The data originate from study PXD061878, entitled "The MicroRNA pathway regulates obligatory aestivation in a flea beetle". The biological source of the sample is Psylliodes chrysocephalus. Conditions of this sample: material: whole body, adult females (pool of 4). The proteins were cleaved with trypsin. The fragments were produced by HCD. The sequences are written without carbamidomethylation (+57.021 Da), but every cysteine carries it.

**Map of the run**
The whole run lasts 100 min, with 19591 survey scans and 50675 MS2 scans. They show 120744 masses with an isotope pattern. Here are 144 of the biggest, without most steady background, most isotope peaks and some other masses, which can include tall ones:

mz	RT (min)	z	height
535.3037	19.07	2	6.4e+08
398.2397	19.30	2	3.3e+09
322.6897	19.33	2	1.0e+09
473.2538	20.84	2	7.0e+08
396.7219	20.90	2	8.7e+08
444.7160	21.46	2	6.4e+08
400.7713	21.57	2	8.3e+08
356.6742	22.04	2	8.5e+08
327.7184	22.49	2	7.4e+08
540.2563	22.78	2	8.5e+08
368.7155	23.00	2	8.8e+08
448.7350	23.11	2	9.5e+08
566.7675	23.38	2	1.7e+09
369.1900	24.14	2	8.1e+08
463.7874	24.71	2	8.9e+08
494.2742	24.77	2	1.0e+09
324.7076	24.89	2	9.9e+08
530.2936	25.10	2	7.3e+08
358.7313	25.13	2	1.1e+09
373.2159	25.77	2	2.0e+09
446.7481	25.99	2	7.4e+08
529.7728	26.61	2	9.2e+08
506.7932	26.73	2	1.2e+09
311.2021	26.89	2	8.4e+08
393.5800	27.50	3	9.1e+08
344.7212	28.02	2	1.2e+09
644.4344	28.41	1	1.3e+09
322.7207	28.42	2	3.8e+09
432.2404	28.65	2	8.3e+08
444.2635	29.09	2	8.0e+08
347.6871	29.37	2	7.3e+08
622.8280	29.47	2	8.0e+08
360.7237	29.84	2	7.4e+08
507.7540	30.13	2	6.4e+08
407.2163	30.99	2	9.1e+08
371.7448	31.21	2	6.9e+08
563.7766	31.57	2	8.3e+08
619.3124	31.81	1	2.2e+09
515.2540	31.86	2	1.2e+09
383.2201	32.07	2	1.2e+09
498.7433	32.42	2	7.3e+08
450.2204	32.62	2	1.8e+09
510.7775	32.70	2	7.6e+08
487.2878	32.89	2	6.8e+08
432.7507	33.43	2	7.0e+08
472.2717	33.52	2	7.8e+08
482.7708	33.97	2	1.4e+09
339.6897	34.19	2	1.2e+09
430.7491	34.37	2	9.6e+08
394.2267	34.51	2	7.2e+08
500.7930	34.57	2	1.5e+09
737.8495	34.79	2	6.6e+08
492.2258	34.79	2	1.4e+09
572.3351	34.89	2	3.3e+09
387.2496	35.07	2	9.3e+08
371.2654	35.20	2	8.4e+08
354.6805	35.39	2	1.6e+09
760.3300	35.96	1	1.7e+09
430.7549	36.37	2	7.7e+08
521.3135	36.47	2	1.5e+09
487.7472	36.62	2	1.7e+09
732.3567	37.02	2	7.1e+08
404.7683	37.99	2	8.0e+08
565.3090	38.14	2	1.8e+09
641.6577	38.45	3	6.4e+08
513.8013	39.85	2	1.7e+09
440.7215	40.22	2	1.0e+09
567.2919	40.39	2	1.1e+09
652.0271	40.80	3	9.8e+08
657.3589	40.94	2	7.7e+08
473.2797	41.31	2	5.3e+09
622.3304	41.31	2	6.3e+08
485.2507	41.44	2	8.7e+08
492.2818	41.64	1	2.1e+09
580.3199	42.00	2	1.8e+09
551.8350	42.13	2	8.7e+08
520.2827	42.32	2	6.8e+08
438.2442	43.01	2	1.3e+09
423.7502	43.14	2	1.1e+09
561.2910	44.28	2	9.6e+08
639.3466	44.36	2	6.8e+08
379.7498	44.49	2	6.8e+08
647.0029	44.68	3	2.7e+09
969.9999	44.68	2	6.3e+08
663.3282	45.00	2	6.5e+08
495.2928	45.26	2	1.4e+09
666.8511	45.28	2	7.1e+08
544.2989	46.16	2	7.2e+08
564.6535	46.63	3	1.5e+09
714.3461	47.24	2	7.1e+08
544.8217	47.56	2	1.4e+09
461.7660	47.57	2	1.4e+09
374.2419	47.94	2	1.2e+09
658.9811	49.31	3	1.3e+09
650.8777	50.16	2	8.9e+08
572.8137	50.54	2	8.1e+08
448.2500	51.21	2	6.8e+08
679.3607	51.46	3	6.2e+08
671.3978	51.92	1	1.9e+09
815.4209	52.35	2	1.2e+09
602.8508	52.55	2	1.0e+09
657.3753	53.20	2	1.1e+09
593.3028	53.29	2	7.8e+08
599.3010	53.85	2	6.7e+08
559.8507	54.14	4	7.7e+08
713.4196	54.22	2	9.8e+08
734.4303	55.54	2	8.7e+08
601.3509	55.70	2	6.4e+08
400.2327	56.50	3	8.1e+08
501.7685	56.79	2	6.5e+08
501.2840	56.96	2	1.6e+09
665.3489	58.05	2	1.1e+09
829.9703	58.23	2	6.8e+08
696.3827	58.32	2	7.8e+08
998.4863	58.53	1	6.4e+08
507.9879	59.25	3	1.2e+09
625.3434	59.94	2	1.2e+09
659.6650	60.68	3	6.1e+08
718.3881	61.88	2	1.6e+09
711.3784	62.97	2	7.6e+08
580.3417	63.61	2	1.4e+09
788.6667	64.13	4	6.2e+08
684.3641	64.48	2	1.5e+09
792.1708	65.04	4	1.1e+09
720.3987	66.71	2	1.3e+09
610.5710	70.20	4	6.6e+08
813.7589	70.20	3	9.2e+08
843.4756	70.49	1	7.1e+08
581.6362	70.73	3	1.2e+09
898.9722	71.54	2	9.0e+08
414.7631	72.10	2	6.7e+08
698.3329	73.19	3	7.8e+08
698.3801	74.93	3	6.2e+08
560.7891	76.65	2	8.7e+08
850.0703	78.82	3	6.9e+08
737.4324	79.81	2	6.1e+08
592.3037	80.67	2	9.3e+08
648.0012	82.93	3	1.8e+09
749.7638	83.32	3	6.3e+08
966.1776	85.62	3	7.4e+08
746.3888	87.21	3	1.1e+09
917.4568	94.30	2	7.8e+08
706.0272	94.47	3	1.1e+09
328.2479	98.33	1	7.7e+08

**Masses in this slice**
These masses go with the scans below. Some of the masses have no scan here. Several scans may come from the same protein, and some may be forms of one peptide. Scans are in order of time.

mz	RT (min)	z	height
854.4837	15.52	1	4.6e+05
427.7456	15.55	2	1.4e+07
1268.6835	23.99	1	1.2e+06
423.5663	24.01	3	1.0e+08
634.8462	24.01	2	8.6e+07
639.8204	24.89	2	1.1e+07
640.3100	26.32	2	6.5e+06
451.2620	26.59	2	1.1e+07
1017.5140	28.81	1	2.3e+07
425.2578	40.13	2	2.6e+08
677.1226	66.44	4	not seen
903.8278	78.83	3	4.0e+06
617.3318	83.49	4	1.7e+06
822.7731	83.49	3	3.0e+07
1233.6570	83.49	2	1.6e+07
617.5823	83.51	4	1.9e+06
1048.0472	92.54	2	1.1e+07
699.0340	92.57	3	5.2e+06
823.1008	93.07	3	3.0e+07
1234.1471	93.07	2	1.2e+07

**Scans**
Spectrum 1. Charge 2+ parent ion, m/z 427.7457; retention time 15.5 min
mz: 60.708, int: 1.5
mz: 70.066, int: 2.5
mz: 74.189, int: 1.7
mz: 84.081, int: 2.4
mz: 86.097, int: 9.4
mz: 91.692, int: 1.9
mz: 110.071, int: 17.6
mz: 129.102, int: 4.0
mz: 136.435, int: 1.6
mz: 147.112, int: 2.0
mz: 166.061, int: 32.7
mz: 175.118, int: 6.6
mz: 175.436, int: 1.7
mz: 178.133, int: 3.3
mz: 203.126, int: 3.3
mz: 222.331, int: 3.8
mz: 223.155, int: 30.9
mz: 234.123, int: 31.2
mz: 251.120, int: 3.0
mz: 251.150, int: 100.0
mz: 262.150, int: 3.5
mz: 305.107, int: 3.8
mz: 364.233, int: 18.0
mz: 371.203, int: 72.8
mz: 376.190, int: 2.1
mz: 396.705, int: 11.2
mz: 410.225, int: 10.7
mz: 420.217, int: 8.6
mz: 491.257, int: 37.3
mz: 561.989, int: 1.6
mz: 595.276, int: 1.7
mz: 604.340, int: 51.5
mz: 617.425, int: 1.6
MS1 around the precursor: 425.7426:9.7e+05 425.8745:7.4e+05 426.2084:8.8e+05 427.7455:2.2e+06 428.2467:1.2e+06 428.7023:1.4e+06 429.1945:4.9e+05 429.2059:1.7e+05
Fragment ions:
L/I immonium: 86.097
H immonium: 110.071
y1: 175.118
a2: 223.155
b2: 251.150
y2: 262.150
b3: 364.233
y7(2+): 371.203
y4: 420.217
y5: 491.257
y6: 604.340
Candidate: LHLAGTSR [95%]
From: Apolipophorin (PSYICH_LOCUS3168, A0A9P0CET2)

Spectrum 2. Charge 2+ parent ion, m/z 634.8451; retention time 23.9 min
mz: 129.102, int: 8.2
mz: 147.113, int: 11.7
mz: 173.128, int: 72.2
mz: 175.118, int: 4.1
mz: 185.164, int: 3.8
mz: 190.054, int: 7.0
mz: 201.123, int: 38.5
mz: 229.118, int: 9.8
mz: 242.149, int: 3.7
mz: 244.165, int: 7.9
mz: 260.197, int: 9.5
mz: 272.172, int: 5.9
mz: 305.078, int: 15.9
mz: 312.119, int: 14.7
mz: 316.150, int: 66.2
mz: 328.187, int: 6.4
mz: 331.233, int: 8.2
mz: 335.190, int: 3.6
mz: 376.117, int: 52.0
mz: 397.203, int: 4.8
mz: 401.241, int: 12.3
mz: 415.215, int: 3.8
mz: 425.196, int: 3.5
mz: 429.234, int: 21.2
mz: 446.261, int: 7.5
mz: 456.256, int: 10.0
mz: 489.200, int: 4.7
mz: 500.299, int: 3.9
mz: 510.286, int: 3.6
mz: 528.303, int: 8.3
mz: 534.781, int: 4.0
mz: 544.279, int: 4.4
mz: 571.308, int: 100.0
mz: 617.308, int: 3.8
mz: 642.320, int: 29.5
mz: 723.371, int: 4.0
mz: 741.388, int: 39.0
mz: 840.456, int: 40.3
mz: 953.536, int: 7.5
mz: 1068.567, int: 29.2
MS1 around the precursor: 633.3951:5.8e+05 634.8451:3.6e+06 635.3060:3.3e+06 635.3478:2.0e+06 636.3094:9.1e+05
Fragment ions:
y1-18: 129.102
y1: 147.113
a2: 173.128
b2: 201.123
internal-ID: 229.118
b3: 316.150
internal-DIV: 328.187
a4: 401.241
b4: 429.234
y4: 456.256
b5-18: 510.286
b5: 528.303
y10(2+): 534.781
y6: 642.320
y7-18: 723.371
y7: 741.388
y8: 840.456
y9: 953.536
y10: 1068.567
Candidate: SIDIVVGEHTAK [99%]
From: Apolipophorin (PSYICH_LOCUS3168, A0A9P0CET2)

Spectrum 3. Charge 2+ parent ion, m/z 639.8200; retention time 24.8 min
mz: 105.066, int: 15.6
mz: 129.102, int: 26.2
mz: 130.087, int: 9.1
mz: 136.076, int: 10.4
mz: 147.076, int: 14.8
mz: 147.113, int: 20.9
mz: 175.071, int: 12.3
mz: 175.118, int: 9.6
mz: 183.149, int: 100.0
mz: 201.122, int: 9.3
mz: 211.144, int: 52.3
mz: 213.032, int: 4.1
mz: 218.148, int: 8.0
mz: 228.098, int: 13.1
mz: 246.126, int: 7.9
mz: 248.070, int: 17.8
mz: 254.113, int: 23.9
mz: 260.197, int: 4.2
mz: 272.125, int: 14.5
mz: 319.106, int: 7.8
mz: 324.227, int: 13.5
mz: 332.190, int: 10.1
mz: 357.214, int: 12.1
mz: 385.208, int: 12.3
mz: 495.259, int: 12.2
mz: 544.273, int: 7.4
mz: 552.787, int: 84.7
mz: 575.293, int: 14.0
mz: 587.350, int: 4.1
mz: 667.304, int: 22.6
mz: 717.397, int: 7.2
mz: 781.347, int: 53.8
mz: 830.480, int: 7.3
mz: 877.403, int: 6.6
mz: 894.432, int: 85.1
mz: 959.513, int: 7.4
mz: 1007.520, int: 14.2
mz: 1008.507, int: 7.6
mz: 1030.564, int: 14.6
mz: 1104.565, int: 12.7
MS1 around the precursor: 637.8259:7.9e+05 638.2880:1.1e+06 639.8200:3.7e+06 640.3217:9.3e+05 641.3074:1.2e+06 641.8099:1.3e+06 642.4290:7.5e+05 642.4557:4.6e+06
Fragment ions:
y1-18: 129.102
y1-17: 130.087
Y immonium: 136.076
a2: 147.076
y1: 147.113
b2: 175.071
internal-PI-28: 183.149
y2-17: 201.122
internal-PI: 211.144
y2: 218.148
b3-18: 254.113
b3: 272.125
internal-PIL: 324.227
y3: 332.190
a4: 357.214
b4: 385.208
y4: 495.259
y10-17(2+): 544.273
y10(2+): 552.787
y6: 667.304
y7: 781.347
y8-17: 877.403
y8: 894.432
y9: 1007.520
y10: 1104.565
Candidate: SSPILNGDYNAK [99%]
From: Apolipophorin (PSYICH_LOCUS3168, A0A9P0CET2)

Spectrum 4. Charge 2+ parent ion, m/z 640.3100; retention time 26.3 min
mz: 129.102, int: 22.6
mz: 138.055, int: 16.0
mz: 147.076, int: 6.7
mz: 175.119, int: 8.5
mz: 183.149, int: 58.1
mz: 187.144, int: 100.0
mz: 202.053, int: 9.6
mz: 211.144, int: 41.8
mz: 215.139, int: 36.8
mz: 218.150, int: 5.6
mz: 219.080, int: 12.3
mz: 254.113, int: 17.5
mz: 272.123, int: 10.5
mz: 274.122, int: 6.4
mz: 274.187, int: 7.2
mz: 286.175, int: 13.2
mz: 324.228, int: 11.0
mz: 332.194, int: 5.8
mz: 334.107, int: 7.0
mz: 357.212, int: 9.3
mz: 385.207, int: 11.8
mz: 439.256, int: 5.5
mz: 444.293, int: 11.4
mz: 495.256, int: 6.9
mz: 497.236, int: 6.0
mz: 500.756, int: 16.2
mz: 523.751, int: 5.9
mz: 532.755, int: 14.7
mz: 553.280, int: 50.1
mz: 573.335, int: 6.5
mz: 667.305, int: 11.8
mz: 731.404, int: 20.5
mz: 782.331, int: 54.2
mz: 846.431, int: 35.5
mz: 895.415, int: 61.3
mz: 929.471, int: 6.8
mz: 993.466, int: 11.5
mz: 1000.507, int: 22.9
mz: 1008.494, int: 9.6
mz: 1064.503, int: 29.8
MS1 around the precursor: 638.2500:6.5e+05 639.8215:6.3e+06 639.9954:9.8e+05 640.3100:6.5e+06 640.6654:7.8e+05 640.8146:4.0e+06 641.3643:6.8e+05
Compared with scan 3, the neutral mass is about 0.98 Da heavier. Recurring here: that scan's b3, b4, y2, y3, y4 and y6. Shifted by that mass, divided by the ion's charge: that scan's y7 to 782.331, y8 to 895.415, y9 to 1008.494, y10(2+) to 553.280.
Fragment ions:
y1-18: 129.102
a2: 147.076
y2: 218.150
b3-18: 254.113
b3: 272.123
internal-PIL: 324.228
y3: 332.194
a4: 357.212
b4: 385.207
internal-PILN(deam): 439.256
y4: 495.256
y10(2+): 553.280
y6: 667.305
y7: 782.331
y8: 895.415
y9: 1008.494
Candidate: SSPILN(deam)GDYNAK [99%]
From: Apolipophorin (PSYICH_LOCUS3168, A0A9P0CET2)

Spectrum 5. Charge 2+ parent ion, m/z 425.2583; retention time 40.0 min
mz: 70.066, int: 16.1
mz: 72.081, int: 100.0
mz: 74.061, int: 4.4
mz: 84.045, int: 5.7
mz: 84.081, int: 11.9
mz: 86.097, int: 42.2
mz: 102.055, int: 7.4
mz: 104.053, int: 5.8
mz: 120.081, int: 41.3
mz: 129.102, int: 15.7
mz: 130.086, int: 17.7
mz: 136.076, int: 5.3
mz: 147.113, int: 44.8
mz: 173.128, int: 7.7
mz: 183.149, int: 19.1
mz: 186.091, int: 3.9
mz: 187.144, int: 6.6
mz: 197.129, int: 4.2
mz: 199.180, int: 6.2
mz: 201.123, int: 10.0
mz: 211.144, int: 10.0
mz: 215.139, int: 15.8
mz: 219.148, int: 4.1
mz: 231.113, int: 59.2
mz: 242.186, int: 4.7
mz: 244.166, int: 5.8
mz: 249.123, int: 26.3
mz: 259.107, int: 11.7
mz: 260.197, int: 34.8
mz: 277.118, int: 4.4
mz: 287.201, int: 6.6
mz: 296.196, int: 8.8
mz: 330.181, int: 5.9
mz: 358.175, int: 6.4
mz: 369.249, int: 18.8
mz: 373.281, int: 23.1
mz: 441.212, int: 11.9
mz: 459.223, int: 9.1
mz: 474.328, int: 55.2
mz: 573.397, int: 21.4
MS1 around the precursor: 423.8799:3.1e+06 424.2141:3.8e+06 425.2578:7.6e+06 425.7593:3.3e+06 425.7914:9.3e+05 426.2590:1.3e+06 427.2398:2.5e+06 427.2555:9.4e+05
Fragment ions:
V immonium: 72.081
T immonium: 74.061
E-18 immonium: 84.045
K-17 immonium: 84.081
L/I immonium: 86.097
a1: 102.055
F immonium: 120.081
y1-18: 129.102
y1-17: 130.086
y1: 147.113
internal-VT-28: 173.128
internal-TL-28: 187.144
internal-TL-18: 197.129
internal-VT: 201.123
internal-TL: 215.139
y2-18: 242.186
a2: 249.123
b2-18: 259.107
y2: 260.197
b2: 277.118
y5(2+): 287.201
b3-18: 358.175
y3: 373.281
b4-18: 459.223
y4: 474.328
y5: 573.397
Candidate: EFVTLIK [80%]; EFVTILK [20%]
These differ only by I and L, which have the same mass.
From: Apolipophorin (PSYICH_LOCUS3168, A0A9P0CET2)

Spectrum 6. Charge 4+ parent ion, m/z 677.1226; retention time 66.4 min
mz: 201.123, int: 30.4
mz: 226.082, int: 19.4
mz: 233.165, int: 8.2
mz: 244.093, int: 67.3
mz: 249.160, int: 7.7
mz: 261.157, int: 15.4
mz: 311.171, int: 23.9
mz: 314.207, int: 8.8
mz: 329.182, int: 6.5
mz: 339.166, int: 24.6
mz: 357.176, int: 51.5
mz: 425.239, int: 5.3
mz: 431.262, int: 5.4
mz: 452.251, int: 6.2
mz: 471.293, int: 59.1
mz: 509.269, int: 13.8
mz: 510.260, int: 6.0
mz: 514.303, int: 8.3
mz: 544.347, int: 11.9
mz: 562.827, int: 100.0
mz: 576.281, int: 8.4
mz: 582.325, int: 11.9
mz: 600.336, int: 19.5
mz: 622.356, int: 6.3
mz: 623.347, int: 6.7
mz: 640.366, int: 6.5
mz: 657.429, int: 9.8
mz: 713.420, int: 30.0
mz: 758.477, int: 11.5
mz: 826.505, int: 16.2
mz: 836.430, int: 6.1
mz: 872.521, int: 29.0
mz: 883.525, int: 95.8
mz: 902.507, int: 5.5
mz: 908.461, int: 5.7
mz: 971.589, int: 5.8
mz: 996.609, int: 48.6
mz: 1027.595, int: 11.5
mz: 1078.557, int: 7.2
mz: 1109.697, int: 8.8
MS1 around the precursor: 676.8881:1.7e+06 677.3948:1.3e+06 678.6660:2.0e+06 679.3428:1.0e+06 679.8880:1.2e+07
Fragment ions:
b2: 201.123
b3: 314.207
y4: 431.262
y5: 544.347
y18(3+): 640.366
y6: 657.429
y7: 758.477
y8: 872.521
y9: 971.589
Candidate: SIIFDNPHPIVAQTSNVNTILNAVK [90%]
From: Apolipophorin (PSYICH_LOCUS3168, A0A9P0CET2)
Probably co-isolated: ENILGLIEPINK [z=2] - b2 244.093, y2 261.157, b3 357.176, y4 471.293, y5 600.336, y6 713.420, y7 826.505, y8 883.525, y9 996.609, y10 1109.697

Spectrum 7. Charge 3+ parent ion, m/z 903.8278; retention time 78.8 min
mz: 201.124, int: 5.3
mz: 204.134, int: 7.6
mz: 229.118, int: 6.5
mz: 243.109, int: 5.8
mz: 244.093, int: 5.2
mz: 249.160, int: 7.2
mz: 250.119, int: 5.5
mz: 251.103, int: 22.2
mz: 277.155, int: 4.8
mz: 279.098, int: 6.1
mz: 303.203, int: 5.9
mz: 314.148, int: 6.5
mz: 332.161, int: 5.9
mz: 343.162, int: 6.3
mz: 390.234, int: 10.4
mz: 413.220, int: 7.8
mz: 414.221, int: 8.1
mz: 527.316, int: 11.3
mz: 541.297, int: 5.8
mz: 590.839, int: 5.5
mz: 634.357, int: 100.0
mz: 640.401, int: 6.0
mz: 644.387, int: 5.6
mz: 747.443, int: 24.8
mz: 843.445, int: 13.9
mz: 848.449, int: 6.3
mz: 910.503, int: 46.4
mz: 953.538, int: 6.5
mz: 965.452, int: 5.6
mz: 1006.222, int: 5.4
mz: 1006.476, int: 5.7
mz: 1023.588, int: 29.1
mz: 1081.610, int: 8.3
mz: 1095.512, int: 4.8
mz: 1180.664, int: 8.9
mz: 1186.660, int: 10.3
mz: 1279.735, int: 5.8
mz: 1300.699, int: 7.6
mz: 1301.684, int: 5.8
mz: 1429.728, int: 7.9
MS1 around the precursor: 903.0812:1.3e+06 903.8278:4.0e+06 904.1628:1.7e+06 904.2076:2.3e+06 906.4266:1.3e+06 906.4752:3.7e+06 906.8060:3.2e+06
Fragment ions:
internal-VE-28: 201.124
y2: 204.134
internal-VE: 229.118
internal-NQ: 243.109
internal-EN: 244.093
internal-YL-28: 249.160
internal-YL: 277.155
y3: 303.203
internal-NQA: 314.148
internal-PFS: 332.161
internal-VEN: 343.162
y4: 390.234
b5: 527.316
b10(2+): 541.297
b11(2+): 590.839
y6: 634.357
b6: 640.401
y7: 747.443
b15(2+): 843.445
y8: 910.503
b9: 953.538
y9: 1023.588
b10: 1081.610
b11: 1180.664
y10: 1186.660
b12: 1279.735
y11: 1300.699
y12: 1429.728
Candidate: IKN(deam)GILNQAQVVENYLYIPFSVGK as its M+1 isotope [90%]
From: Apolipophorin (PSYICH_LOCUS3168, A0A9P0CET2)

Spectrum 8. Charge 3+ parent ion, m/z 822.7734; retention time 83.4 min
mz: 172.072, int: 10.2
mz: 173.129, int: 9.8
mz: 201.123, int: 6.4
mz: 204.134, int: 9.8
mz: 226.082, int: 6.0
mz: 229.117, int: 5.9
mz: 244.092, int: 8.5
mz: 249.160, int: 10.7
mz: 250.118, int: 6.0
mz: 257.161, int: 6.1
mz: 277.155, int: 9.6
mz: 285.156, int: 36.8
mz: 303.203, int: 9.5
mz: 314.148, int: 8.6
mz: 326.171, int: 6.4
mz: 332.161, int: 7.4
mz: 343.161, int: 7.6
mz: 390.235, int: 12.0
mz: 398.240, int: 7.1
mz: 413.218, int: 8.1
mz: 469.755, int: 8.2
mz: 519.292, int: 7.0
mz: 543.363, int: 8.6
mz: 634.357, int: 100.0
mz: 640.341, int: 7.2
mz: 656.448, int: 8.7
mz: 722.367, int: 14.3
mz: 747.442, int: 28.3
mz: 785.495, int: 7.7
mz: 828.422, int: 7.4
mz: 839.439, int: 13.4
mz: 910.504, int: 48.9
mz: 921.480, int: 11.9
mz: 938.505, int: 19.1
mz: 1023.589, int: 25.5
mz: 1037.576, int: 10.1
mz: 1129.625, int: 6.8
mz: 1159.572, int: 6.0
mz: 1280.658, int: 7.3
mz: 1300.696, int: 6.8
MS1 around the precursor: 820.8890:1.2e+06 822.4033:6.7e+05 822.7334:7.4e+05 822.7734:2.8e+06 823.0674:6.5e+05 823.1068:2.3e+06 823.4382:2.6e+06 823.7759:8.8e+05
Fragment ions:
b2: 172.072
internal-VE-28: 201.123
y2: 204.134
internal-EN-18: 226.082
internal-VE: 229.117
internal-EN: 244.092
internal-YL-28: 249.160
a3: 257.161
internal-YL: 277.155
b3: 285.156
y3: 303.203
internal-NQA: 314.148
internal-PFS: 332.161
internal-VEN: 343.161
y4: 390.235
b4: 398.240
y5-18: 519.292
y6: 634.357
b6: 640.341
y7: 747.442
b8: 839.439
y8: 910.504
b9-17: 921.480
b9: 938.505
y9: 1023.589
b10: 1037.576
b12: 1280.658
y11: 1300.696
Candidate: NGILNQAQVVENYLYIPFSVGK [99%]
From: Apolipophorin (PSYICH_LOCUS3168, A0A9P0CET2)

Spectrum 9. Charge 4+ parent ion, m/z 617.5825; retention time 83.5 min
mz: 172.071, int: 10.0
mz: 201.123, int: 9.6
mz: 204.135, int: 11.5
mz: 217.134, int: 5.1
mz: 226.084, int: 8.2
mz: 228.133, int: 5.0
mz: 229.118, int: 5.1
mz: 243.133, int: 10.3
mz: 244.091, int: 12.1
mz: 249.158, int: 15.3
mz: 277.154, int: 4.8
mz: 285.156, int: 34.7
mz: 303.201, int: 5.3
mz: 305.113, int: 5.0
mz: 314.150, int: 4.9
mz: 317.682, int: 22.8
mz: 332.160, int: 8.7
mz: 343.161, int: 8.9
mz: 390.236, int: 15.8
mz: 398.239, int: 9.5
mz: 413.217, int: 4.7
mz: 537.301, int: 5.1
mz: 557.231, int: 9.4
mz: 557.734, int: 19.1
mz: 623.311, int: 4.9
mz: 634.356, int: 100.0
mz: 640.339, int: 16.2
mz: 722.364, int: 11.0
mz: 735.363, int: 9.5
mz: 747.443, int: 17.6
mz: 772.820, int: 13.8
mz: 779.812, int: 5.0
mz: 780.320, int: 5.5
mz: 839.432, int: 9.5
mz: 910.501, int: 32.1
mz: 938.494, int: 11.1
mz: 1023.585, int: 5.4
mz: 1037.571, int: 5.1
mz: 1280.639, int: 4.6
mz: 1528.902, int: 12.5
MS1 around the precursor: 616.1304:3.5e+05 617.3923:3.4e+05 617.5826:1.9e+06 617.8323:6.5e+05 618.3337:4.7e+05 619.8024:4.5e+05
Fragment ions:
b2: 172.071
internal-VE-28: 201.123
y2: 204.135
internal-EN-18: 226.084
internal-LN: 228.133
internal-VE: 229.118
internal-EN: 244.091
internal-YL-28: 249.158
internal-YL: 277.154
b3: 285.156
y3: 303.201
internal-PFS-18: 314.150
y6(2+): 317.682
internal-PFS: 332.160
internal-VEN: 343.161
y4: 390.236
b4: 398.239
y5: 537.301
b6-17: 623.311
y6: 634.356
b6: 640.339
y7: 747.443
b8: 839.432
y8: 910.501
b9: 938.494
y9: 1023.585
b10: 1037.571
b12: 1280.639
Candidate: NGILNQAQVVENYLYIPFSVGK as its M+1 isotope [99%]
From: Apolipophorin (PSYICH_LOCUS3168, A0A9P0CET2)

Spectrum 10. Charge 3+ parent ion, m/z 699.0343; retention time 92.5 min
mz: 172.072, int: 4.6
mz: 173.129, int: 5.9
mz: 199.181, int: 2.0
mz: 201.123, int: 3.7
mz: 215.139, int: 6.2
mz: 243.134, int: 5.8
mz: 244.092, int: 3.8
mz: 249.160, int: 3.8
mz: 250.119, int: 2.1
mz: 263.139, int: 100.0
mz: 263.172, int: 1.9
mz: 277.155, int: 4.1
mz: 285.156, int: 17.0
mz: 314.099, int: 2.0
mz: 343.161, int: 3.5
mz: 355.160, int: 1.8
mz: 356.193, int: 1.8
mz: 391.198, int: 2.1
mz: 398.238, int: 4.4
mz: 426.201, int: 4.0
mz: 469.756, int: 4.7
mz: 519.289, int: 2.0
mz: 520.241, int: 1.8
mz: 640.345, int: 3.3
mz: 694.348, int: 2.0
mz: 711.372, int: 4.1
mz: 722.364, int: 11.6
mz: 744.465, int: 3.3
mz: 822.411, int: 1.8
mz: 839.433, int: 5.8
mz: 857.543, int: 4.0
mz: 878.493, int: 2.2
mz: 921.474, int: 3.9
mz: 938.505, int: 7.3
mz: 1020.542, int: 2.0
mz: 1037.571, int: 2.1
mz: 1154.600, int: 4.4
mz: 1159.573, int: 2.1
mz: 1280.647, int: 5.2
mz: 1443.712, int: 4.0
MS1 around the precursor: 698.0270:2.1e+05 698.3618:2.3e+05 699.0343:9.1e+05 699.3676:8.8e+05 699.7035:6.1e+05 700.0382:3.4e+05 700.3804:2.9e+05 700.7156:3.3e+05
Compared with scan 8, this peptide measures about 371.22 Da lighter. Recurring here: that scan's b2, b3, b4, b6, b8, b9, b10 and b12. Moved by the same mass: that scan's y6 to 263.139 (y2 here).
Fragment ions:
b2: 172.072
internal-EN: 244.092
internal-YL-28: 249.160
y2: 263.139
internal-YL: 277.155
b3: 285.156
internal-VEN: 343.161
internal-LNQ: 356.193
internal-NYL: 391.198
b4: 398.238
internal-ENYL: 520.241
b6: 640.345
b7-17: 694.348
b7: 711.372
b8-17: 822.411
b8: 839.433
b9-17: 921.474
b9: 938.505
b10-17: 1020.542
b10: 1037.571
b12: 1280.647
b13: 1443.712
Candidate: NGILNQAQVVENYLYIPF [99%]
From: Apolipophorin (PSYICH_LOCUS3168, A0A9P0CET2)

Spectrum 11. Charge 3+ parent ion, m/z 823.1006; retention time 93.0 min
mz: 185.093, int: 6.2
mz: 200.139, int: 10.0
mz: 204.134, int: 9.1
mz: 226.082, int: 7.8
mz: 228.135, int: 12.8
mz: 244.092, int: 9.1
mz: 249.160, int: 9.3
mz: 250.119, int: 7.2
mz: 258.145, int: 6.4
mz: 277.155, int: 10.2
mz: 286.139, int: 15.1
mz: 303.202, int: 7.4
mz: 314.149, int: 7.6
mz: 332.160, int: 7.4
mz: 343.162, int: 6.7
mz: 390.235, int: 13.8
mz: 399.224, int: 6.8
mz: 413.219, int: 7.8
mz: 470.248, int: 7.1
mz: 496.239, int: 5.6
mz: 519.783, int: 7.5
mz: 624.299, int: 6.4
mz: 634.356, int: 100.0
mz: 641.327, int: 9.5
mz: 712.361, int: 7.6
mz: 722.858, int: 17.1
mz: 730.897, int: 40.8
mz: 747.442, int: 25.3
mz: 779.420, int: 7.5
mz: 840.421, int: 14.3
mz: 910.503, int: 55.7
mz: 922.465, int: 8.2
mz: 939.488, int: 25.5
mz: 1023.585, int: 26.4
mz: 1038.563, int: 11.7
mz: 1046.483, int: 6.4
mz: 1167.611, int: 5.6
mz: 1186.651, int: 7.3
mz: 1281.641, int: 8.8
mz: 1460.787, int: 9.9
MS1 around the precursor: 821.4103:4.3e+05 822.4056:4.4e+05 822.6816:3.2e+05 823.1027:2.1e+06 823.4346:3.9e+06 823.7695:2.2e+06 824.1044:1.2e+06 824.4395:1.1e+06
Relative to scan 8, this peptide measures about 0.98 Da heavier. The peaks in common include scan 8's y2, y3, y4, y6, y7, y8 and y9. Shifted by that mass: that scan's b3 to 286.139, b4 to 399.224, b6 to 641.327, b8 to 840.421, b9 to 939.488.
Fragment ions:
internal-LN-28: 200.139
y2: 204.134
internal-EN-18: 226.082
internal-LN: 228.135
internal-EN: 244.092
internal-YL-28: 249.160
a3: 258.145
internal-YL: 277.155
b3: 286.139
y3: 303.202
internal-PFS-18: 314.149
internal-PFS: 332.160
internal-VEN: 343.162
y4: 390.235
b4: 399.224
b5-17: 496.239
b6-17: 624.299
y6: 634.356
b6: 641.327
b7: 712.361
y7: 747.442
b8: 840.421
y8: 910.503
b9-17: 922.465
b9: 939.488
y9: 1023.585
b10: 1038.563
b11: 1167.611
y10: 1186.651
b12: 1281.641
Candidate: N(deam)GILNQAQVVENYLYIPFSVGK [95%]
From: Apolipophorin (PSYICH_LOCUS3168, A0A9P0CET2)

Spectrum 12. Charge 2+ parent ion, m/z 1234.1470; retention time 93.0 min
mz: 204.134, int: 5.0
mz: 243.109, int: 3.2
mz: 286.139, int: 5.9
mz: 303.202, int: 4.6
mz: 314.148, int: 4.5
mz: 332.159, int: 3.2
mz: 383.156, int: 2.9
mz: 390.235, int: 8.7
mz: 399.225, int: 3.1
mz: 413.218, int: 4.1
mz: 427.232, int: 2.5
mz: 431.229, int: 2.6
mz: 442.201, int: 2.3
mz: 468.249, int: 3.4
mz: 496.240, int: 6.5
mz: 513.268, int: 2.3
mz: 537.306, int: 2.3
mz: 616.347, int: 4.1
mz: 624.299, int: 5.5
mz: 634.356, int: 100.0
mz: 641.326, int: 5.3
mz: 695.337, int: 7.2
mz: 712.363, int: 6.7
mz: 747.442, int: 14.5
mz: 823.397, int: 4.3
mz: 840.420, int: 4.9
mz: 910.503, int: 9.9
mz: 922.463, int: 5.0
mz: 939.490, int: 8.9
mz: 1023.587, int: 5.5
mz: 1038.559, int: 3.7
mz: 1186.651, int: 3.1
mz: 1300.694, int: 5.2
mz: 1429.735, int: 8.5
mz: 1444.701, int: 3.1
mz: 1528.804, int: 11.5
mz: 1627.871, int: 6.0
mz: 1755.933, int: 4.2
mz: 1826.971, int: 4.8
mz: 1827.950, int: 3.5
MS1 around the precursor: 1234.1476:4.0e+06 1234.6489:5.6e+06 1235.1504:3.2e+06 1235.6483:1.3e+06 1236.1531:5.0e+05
Same neutral mass as scan 11, at another charge and at about the same time. The peaks in common include that scan's y2, y3, y4, y6, y7, y8, y9 and y10.
Fragment ions:
y2: 204.134
internal-NQ: 243.109
b3: 286.139
y3: 303.202
internal-NQA: 314.148
internal-PFS: 332.159
y4: 390.235
b4: 399.225
internal-LNQA: 427.232
internal-PFSV: 431.229
internal-NQAQ: 442.201
b5-17: 496.240
b5: 513.268
y5: 537.306
y6-18: 616.347
b6-17: 624.299
y6: 634.356
b6: 641.326
b7-17: 695.337
b7: 712.363
y7: 747.442
b8-17: 823.397
b8: 840.420
y8: 910.503
b9-17: 922.463
b9: 939.490
y9: 1023.587
b10: 1038.559
y10: 1186.651
y11: 1300.694
y12: 1429.735
b13: 1444.701
y13: 1528.804
y14: 1627.871
y15: 1755.933
y16: 1826.971
Candidate: N(deam)GILNQAQVVENYLYIPFSVGK [75%]
From: Apolipophorin (PSYICH_LOCUS3168, A0A9P0CET2), if the peptide is right

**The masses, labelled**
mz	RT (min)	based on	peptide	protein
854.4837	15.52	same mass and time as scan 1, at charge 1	LHLAGTSR	Apolipophorin (A0A9P0CET2)
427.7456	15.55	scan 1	LHLAGTSR	Apolipophorin (A0A9P0CET2)
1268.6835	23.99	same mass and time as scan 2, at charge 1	SIDIVVGEHTAK	Apolipophorin (A0A9P0CET2)
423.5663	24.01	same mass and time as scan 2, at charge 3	SIDIVVGEHTAK	Apolipophorin (A0A9P0CET2)
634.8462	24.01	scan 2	SIDIVVGEHTAK	Apolipophorin (A0A9P0CET2)
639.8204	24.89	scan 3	SSPILNGDYNAK	Apolipophorin (A0A9P0CET2)
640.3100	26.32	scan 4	SSPILN(deam)GDYNAK	Apolipophorin (A0A9P0CET2)
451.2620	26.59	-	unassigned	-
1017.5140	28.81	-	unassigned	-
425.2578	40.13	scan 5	EFVTLIK (I or L uncertain)	Apolipophorin (A0A9P0CET2)
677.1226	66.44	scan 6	SIIFDNPHPIVAQTSNVNTILNAVK	Apolipophorin (A0A9P0CET2)
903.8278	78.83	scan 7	IKN(deam)GILNQAQVVENYLYIPFSVGK as its M+1 isotope	Apolipophorin (A0A9P0CET2)
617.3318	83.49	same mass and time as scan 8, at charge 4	NGILNQAQVVENYLYIPFSVGK	Apolipophorin (A0A9P0CET2)
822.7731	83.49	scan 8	NGILNQAQVVENYLYIPFSVGK	Apolipophorin (A0A9P0CET2)
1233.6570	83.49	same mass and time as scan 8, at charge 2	NGILNQAQVVENYLYIPFSVGK	Apolipophorin (A0A9P0CET2)
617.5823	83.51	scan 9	NGILNQAQVVENYLYIPFSVGK as its M+1 isotope	Apolipophorin (A0A9P0CET2)
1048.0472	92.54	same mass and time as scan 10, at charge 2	NGILNQAQVVENYLYIPF	Apolipophorin (A0A9P0CET2)
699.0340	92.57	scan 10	NGILNQAQVVENYLYIPF	Apolipophorin (A0A9P0CET2)
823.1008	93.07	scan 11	N(deam)GILNQAQVVENYLYIPFSVGK	Apolipophorin (A0A9P0CET2)
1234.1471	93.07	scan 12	N(deam)GILNQAQVVENYLYIPFSVGK (uncertain)	Apolipophorin (A0A9P0CET2), if the peptide is right

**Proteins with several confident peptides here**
- Scans 1, 2, 3, 4, 5, 6, 7, 8, 9, 10 and 11: 8 peptides of Apolipophorin (PSYICH_LOCUS3168, A0A9P0CET2). These scans cover residues 209-220, 223-246, 257-264, 276-300 and 305-323 of its 3356 residues. Scan 12 may belong here too.